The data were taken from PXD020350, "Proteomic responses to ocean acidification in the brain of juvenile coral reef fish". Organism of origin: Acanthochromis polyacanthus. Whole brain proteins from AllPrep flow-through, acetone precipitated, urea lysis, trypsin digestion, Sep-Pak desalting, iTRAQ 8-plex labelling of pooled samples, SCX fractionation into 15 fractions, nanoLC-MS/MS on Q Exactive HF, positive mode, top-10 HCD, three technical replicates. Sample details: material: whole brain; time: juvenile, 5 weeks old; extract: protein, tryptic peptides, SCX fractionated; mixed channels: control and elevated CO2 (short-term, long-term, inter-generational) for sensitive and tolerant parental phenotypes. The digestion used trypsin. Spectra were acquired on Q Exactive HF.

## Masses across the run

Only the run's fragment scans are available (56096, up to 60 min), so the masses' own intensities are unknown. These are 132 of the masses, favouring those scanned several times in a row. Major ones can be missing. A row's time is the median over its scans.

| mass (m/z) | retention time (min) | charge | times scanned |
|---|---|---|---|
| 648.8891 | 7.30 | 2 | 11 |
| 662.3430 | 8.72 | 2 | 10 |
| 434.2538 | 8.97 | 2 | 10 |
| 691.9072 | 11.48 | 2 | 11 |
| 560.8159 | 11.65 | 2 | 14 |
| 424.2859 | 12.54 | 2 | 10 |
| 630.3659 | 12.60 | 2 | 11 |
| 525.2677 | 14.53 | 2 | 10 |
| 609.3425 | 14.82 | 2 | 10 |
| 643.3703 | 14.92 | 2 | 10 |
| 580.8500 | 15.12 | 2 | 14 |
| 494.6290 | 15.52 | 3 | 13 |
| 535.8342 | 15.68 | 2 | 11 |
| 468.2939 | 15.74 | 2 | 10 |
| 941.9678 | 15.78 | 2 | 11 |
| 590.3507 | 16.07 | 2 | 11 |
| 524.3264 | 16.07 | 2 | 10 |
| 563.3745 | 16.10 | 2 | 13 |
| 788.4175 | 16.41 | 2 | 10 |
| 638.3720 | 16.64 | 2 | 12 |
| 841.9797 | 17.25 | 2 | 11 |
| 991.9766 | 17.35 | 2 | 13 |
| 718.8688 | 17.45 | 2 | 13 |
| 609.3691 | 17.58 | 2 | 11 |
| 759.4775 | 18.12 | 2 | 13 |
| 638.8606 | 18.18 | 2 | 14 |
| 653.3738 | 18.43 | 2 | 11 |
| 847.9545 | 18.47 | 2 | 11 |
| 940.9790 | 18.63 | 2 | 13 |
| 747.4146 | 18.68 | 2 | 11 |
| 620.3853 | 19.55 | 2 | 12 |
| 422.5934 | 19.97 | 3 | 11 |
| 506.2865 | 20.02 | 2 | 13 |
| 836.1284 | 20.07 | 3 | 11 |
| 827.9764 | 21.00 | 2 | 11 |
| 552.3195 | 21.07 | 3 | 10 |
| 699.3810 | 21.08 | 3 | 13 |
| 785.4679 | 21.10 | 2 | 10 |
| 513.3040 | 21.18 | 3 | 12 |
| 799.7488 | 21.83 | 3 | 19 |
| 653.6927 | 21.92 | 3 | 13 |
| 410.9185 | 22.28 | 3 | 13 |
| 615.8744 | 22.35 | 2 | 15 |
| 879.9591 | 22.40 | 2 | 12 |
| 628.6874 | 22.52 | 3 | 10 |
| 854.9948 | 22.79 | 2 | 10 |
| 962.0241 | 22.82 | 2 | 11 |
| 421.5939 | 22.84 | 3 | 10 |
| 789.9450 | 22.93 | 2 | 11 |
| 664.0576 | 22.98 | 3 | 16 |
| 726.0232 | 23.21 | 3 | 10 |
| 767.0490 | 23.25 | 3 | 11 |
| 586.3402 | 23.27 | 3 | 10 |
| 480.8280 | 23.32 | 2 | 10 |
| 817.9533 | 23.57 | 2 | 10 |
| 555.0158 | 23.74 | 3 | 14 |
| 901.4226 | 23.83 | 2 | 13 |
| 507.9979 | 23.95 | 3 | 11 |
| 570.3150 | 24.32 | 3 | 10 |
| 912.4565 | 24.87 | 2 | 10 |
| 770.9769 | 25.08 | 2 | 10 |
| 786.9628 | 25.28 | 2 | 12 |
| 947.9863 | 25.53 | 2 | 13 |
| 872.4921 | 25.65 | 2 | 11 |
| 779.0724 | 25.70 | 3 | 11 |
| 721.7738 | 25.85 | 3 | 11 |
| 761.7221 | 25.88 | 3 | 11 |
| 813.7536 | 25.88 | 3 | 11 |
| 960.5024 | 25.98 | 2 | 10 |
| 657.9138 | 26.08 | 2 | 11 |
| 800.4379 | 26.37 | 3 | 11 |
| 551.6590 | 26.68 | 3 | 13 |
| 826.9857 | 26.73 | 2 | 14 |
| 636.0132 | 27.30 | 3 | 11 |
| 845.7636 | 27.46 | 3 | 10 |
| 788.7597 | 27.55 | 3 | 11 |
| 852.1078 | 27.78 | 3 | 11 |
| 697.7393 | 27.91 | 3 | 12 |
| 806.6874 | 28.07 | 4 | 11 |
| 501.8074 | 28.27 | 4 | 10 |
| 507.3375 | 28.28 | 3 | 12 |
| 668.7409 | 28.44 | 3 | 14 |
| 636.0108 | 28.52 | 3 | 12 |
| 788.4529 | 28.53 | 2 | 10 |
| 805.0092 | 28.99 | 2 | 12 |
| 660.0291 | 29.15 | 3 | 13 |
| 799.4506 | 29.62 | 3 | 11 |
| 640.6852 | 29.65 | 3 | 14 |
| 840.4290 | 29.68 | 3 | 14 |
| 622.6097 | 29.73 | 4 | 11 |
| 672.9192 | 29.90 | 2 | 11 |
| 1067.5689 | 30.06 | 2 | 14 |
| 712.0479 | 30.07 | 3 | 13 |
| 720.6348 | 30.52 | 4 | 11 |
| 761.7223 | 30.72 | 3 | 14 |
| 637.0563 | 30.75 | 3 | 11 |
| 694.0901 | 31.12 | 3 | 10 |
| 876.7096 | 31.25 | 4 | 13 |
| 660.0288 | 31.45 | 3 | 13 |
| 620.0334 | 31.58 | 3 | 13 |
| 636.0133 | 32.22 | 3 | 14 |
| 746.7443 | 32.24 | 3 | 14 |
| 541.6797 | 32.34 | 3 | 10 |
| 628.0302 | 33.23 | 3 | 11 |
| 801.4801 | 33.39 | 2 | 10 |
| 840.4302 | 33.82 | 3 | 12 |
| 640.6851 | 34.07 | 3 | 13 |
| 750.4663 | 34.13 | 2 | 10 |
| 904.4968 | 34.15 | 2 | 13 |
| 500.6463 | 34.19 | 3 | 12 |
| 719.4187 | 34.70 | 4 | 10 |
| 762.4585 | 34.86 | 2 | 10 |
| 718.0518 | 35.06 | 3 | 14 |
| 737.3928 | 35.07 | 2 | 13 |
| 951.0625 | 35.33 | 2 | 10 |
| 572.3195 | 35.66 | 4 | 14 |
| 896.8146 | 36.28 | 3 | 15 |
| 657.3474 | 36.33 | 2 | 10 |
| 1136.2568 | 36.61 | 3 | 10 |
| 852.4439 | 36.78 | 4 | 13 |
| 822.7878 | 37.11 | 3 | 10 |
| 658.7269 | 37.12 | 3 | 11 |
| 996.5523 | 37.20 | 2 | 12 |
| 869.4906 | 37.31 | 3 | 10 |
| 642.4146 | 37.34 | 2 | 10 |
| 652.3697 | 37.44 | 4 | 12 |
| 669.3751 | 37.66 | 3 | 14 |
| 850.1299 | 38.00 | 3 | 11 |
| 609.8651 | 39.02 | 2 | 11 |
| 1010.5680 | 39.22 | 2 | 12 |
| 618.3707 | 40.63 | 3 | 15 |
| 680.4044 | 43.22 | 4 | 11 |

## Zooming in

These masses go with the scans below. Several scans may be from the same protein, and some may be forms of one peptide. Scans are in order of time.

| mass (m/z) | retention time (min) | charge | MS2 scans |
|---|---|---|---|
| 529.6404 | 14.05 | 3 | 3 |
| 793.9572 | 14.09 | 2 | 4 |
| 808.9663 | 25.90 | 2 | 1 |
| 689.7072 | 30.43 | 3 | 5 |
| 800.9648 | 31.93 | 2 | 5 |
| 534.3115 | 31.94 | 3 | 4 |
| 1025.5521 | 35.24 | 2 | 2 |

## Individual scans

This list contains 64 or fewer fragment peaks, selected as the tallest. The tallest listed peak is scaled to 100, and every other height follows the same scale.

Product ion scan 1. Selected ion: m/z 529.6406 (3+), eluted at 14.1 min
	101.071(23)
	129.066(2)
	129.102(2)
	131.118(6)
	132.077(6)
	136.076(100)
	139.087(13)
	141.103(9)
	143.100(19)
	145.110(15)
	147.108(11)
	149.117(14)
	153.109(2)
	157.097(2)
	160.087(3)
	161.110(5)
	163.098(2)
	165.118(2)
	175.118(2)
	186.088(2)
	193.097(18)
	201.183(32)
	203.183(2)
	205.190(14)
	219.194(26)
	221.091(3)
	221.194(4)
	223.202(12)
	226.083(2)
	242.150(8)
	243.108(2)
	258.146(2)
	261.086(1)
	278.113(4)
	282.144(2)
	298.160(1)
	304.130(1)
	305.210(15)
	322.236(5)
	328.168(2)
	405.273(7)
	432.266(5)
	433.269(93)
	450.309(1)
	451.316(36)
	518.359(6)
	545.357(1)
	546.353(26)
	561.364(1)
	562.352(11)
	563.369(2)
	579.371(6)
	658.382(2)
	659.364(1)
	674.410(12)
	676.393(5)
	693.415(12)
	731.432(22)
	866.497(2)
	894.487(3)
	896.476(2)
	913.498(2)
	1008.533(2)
Best candidate: [+304.2054]-QLQGYNQK[+304.2054] (prob. 0.99)
Assignments: 451.316 [y1]; 579.371 [y2]; 693.415 [y3]; 913.498 [y5]; 433.269 [b1]; 546.353 [b2]; 674.410 [b3]; 731.432 [b4]; 894.487 [b5]; 1008.533 [b6]; 561.364 [y2-18]; 562.352 [y2-17]; 676.393 [y3-17]; 896.476 [y5-17]; 405.273 [a1]; 518.359 [a2]; 866.497 [a5]; 186.088 [internal QG]; 193.097 [internal GY-28]; 221.091 [internal GY]; 242.150 [internal LQ]; 243.108 [internal NQ]; 278.113 [internal YN]; 101.071 [imm. Q]; 136.076 [imm. Y]; 305.210 [whole tag]

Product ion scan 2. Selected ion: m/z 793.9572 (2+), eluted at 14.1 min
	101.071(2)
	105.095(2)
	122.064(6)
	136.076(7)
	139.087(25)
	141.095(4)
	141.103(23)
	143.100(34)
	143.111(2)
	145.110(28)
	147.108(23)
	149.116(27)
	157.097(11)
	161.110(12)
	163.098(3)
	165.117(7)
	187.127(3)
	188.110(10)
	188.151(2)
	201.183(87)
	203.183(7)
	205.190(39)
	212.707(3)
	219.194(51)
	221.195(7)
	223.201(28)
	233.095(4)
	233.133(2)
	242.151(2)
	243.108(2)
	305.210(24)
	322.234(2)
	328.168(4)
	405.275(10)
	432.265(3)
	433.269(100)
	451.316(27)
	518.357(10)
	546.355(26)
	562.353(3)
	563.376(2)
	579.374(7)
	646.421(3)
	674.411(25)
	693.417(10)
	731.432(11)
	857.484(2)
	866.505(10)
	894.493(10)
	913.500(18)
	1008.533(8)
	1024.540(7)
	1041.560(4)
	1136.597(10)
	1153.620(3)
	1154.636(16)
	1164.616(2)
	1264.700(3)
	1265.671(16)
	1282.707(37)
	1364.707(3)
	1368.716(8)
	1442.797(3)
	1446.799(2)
The same neutral mass as scan 1, at another charge and at about the same time. Recurring here: scan 1's b3, b4, b5, b6, y1, y2, y3 and y5.
Best candidate: [+304.2054]-QLQGYNQK[+304.2054] (prob. 0.99)
Assignments: 451.316 [y1]; 579.374 [y2]; 693.417 [y3]; 913.500 [y5]; 1041.560 [y6]; 1154.636 [y7]; 433.269 [b1]; 546.355 [b2]; 674.411 [b3]; 731.432 [b4]; 894.493 [b5]; 1008.533 [b6]; 1136.597 [b7]; 562.353 [y2-17]; 1024.540 [y6-17]; 405.275 [a1]; 518.357 [a2]; 646.421 [a3]; 866.505 [a5]; 101.071 [imm. Q]; 136.076 [imm. Y]; 305.210 [whole tag]

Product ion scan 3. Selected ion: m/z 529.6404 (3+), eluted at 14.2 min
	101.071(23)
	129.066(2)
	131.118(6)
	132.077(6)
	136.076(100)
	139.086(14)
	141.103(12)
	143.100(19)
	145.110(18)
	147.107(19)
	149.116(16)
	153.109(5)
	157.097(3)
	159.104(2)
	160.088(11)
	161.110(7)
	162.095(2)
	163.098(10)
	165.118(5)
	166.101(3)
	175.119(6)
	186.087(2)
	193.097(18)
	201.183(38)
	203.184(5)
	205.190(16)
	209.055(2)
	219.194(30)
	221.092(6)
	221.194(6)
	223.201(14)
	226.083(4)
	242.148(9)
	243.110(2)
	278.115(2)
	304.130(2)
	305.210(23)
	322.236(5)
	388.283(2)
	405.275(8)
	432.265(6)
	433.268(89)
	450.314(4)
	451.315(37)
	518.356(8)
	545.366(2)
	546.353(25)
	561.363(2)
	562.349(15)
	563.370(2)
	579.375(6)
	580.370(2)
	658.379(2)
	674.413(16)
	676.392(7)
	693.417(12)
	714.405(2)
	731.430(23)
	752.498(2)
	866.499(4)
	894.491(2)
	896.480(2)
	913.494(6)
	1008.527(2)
The same neutral mass as scan 2, in a different charge state and at about the same time. Recurring here: scan 2's b3, b4, b5, b6, y1, y2, y3 and y5.
Best candidate: [+304.2054]-QLQGYNQK[+304.2054] (prob. 0.99)
Assignments: 451.315 [y1]; 579.375 [y2]; 693.417 [y3]; 913.494 [y5]; 433.268 [b1]; 546.353 [b2]; 674.413 [b3]; 731.430 [b4]; 894.491 [b5]; 1008.527 [b6]; 561.363 [y2-18]; 562.349 [y2-17]; 676.392 [y3-17]; 896.480 [y5-17]; 714.405 [b4-17]; 405.275 [a1]; 518.356 [a2]; 866.499 [a5]; 186.087 [internal QG]; 193.097 [internal GY-28]; 221.092 [internal GY]; 242.148 [internal LQ]; 243.110 [internal NQ]; 101.071 [imm. Q]; 136.076 [imm. Y]; 305.210 [whole tag]

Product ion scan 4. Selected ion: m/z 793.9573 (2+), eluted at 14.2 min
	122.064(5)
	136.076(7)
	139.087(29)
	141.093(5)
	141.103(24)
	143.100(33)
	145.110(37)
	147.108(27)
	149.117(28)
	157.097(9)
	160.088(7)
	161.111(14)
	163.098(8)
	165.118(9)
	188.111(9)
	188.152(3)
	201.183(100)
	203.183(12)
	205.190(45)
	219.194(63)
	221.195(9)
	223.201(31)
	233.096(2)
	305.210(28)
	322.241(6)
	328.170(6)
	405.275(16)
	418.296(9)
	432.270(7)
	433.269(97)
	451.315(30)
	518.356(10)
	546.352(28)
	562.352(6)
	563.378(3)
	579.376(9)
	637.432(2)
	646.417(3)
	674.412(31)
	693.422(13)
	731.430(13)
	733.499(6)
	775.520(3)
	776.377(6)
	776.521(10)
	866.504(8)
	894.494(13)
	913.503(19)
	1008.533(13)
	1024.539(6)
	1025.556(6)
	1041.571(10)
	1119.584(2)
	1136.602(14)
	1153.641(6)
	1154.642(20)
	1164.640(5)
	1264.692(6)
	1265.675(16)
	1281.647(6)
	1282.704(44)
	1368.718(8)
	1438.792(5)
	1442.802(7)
Same neutral mass as scan 1, at another charge and at about the same time. Shared peaks include that scan's b3, b4, b5, b6, y1, y2, y3 and y5.
Best candidate: [+304.2054]-QLQGYNQK[+304.2054] (prob. 0.99)
Assignments: 451.315 [y1]; 579.376 [y2]; 693.422 [y3]; 913.503 [y5]; 1041.571 [y6]; 1154.642 [y7]; 433.269 [b1]; 546.352 [b2]; 674.412 [b3]; 731.430 [b4]; 894.494 [b5]; 1008.533 [b6]; 1136.602 [b7]; 562.352 [y2-17]; 1024.539 [y6-17]; 1119.584 [b7-17]; 405.275 [a1]; 518.356 [a2]; 646.417 [a3]; 866.504 [a5]; 136.076 [imm. Y]; 305.210 [whole tag]

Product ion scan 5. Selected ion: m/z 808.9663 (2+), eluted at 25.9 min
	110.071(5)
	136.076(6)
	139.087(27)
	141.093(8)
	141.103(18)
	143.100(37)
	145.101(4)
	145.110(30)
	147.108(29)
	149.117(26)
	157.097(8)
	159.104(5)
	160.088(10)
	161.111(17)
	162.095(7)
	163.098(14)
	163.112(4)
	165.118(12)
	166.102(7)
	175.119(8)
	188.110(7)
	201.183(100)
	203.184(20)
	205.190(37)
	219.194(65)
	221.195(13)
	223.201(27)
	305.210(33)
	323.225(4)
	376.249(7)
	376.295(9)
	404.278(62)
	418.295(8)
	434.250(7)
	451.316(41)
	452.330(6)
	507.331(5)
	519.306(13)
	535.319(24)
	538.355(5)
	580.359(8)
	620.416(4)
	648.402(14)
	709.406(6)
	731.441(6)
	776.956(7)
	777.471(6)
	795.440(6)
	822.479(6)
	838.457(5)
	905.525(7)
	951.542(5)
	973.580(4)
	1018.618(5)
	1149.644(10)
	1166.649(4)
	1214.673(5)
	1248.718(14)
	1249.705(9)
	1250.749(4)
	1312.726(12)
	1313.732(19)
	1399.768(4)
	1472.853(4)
Best candidate: [+304.2054]-VMIM[+15.9949]LEEK[+304.2054] (prob. 0.99)
Assignments: 451.316 [y1]; 580.359 [y2]; 709.406 [y3]; 822.479 [y4]; 404.278 [b1]; 535.319 [b2]; 648.402 [b3]; 795.440 [b4]; 905.525 [y5-64]; 1149.644 [y7-64]; 731.441 [b4-64]; 507.331 [a2]; 305.210 [whole tag]

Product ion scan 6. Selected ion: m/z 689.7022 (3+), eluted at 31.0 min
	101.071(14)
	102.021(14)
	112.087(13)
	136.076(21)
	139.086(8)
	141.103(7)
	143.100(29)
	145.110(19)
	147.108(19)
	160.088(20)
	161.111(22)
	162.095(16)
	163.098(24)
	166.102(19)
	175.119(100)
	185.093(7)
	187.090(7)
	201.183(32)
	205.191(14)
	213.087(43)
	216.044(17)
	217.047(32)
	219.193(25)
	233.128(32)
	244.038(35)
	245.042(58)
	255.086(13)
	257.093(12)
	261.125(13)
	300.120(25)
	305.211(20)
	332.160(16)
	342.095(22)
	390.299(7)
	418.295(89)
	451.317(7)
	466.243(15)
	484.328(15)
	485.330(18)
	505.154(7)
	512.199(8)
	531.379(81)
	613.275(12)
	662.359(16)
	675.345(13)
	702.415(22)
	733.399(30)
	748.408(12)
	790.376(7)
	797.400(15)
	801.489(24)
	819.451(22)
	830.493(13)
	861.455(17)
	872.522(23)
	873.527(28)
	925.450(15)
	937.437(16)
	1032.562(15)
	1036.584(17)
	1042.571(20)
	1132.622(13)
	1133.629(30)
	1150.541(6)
Best candidate: [+304.2054]-LIPDSPDVQALM[+15.9949]YQR at M+1 (prob. 0.99)
Assignments: 175.119 [y1]; 466.243 [y3]; 613.275 [y4]; 797.400 [y6]; 925.450 [y7]; 418.295 [b1]; 531.379 [b2]; 830.493 [b5]; 1042.571 [b7]; 662.359 [y5-64]; 733.399 [y6-64]; 861.455 [y7-64]; 390.299 [a1]; 300.120 [internal PDS]; 512.199 [internal PDSPD]; 101.071 [imm. Q]; 112.087 [imm. R-17]; 136.076 [imm. Y]; 305.211 [whole tag]

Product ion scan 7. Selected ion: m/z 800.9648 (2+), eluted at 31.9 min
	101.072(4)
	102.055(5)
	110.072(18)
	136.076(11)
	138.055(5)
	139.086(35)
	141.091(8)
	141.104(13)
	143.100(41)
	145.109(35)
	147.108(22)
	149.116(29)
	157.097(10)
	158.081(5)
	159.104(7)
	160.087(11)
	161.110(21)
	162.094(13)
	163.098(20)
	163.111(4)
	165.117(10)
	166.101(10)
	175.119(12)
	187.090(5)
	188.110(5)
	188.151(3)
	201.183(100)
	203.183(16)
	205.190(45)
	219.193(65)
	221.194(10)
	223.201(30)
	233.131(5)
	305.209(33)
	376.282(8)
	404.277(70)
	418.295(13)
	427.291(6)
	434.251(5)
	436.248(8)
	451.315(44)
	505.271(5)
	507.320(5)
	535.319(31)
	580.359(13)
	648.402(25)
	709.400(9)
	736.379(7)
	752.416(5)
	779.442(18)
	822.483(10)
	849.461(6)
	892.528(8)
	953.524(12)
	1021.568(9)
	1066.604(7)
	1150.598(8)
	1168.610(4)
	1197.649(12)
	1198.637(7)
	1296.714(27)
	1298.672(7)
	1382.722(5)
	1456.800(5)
Compared with scan 5, this peptide measures about 16.00 Da lighter. Shared peaks include that scan's b1, b2, b3, y1, y2, y3 and y4. Moved by the same mass: that scan's b4 to 779.442.
Best candidate: [+304.2054]-VMIMLEEK[+304.2054] (prob. 0.99)
Assignments: 451.315 [y1]; 580.359 [y2]; 709.400 [y3]; 822.483 [y4]; 953.524 [y5]; 1066.604 [y6]; 1197.649 [y7]; 404.277 [b1]; 535.319 [b2]; 648.402 [b3]; 779.442 [b4]; 892.528 [b5]; 1021.568 [b6]; 1150.598 [b7]; 376.282 [a1]; 507.320 [a2]; 102.055 [imm. E]; 305.209 [whole tag]

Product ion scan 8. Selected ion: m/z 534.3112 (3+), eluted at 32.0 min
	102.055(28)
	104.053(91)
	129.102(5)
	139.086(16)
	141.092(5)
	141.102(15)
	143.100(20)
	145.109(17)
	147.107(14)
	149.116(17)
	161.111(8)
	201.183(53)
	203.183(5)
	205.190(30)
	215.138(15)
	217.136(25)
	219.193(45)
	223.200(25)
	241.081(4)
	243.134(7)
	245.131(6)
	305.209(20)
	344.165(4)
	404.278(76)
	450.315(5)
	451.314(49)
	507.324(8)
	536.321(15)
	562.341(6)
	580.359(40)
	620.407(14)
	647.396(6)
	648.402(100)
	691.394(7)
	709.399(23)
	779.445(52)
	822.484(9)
The same neutral mass as scan 7, in a different charge state and at about the same time. The peaks in common include scan 7's b1, b3, b4, y1, y2, y3 and y4.
Best candidate: [+304.2054]-VMIMLEEK[+304.2054] (prob. 0.99)
Assignments: 451.314 [y1]; 580.359 [y2]; 709.399 [y3]; 822.484 [y4]; 404.278 [b1]; 648.402 [b3]; 779.445 [b4]; 562.341 [y2-18]; 691.394 [y3-18]; 507.324 [a2]; 620.407 [a3]; 215.138 [internal LE-28]; 217.136 [internal MI-28]; 243.134 [internal LE]; 245.131 [internal MI]; 102.055 [imm. E]; 104.053 [imm. M]; 305.209 [whole tag]

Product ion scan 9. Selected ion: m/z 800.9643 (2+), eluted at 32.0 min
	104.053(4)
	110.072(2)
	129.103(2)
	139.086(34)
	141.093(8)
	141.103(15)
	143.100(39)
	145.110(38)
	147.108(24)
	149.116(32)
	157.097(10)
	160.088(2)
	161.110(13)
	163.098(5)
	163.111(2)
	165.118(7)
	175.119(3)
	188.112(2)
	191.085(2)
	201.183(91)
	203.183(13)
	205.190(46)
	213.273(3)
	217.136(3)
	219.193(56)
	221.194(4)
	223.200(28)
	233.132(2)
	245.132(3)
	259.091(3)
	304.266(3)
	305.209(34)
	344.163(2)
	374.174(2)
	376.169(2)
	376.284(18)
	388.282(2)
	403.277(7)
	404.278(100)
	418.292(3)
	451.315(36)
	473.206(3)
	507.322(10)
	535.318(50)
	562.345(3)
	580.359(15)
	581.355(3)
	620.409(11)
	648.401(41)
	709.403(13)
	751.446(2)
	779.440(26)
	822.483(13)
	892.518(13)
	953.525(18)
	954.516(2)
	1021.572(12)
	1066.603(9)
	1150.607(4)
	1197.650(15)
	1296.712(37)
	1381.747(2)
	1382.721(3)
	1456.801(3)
Same precursor as scan 7 and at about the same time. The peaks in common include scan 7's b7, y1, y2, y3, y4, y5, y6 and y7.
Best candidate: [+304.2054]-VMIMLEEK[+304.2054] (prob. 0.99)
Assignments: 451.315 [y1]; 580.359 [y2]; 709.403 [y3]; 822.483 [y4]; 953.525 [y5]; 1066.603 [y6]; 1197.650 [y7]; 404.278 [b1]; 535.318 [b2]; 648.401 [b3]; 779.440 [b4]; 892.518 [b5]; 1021.572 [b6]; 1150.607 [b7]; 562.345 [y2-18]; 376.284 [a1]; 507.322 [a2]; 620.409 [a3]; 751.446 [a4]; 217.136 [internal MI-28]; 245.132 [internal MI]; 259.091 [internal EE]; 374.174 [internal MLE]; 376.169 [internal MIM]; 104.053 [imm. M]; 305.209 [whole tag]

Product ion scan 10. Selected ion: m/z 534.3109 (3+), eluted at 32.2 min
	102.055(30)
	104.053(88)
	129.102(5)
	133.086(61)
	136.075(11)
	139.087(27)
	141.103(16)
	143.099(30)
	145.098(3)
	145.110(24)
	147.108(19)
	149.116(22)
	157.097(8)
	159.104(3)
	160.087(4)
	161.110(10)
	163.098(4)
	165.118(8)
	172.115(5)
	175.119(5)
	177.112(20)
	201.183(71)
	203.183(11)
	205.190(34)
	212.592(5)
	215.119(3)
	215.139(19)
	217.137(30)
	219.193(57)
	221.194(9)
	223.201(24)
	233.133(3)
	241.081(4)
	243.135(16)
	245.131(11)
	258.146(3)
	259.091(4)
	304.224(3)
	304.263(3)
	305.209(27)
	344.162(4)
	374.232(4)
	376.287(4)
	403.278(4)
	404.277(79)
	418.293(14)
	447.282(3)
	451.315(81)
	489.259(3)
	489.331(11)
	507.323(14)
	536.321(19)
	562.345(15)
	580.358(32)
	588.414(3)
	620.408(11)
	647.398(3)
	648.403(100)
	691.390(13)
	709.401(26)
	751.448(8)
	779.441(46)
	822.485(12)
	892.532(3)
Same precursor as scan 8 and at about the same time. Recurring here: scan 8's b1, b3, b4, y1, y2, y3 and y4.
Best candidate: [+304.2054]-VMIMLEEK[+304.2054] (prob. 0.99)
Assignments: 451.315 [y1]; 580.358 [y2]; 709.401 [y3]; 822.485 [y4]; 404.277 [b1]; 648.403 [b3]; 779.441 [b4]; 892.532 [b5]; 562.345 [y2-18]; 691.390 [y3-18]; 376.287 [a1]; 507.323 [a2]; 620.408 [a3]; 751.448 [a4]; 215.139 [internal LE-28]; 217.137 [internal MI-28]; 241.081 [internal EE-18]; 243.135 [internal LE]; 245.131 [internal MI]; 259.091 [internal EE]; 102.055 [imm. E]; 104.053 [imm. M]; 305.209 [whole tag]

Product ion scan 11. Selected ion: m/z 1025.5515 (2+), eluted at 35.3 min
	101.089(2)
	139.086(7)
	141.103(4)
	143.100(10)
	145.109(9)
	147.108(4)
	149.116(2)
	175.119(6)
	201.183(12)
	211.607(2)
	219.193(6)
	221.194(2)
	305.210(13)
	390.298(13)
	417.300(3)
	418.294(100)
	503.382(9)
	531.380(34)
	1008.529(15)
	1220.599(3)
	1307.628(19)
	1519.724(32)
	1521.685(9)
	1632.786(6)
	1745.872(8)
Best candidate: [+304.2054]-LIPDSPDVQALMYQR (prob. 0.90)
Assignments: 175.119 [y1]; 1008.529 [y8]; 1220.599 [y10]; 1307.628 [y11]; 1519.724 [y13]; 1632.786 [y14]; 418.294 [b1]; 531.380 [b2]; 390.298 [a1]; 503.382 [a2]; 305.210 [whole tag]

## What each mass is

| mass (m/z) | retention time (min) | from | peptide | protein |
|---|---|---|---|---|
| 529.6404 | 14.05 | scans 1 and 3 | [+304.2054]-QLQGYNQK[+304.2054] | a variant or close relative of Glutathione S-transferase rho (A0A3Q1GXP4) |
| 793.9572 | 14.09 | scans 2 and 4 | [+304.2054]-QLQGYNQK[+304.2054] | a variant or close relative of Glutathione S-transferase rho (A0A3Q1GXP4) |
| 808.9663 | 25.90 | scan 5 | [+304.2054]-VMIM[+15.9949]LEEK[+304.2054] | a variant or close relative of Glutathione S-transferase rho (A0A3Q1GXP4) |
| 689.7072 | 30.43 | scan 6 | [+304.2054]-LIPDSPDVQALM[+15.9949]YQR at M+1 | a variant or close relative of Glutathione S-transferase rho (A0A3Q1GXP4) |
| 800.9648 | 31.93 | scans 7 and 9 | [+304.2054]-VMIMLEEK[+304.2054] | a variant or close relative of Glutathione S-transferase rho (A0A3Q1GXP4) |
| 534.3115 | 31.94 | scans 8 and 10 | [+304.2054]-VMIMLEEK[+304.2054] | a variant or close relative of Glutathione S-transferase rho (A0A3Q1GXP4) |
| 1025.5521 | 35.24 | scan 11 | [+304.2054]-LIPDSPDVQALMYQR | a variant or close relative of Glutathione S-transferase rho (A0A3Q1GXP4) |

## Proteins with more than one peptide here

- Scans 1, 2, 3, 4, 5, 6, 7, 8, 9, 10 and 11: 3 peptides of Glutathione S-transferase rho (A0A3Q1GXP4) or of its close relatives.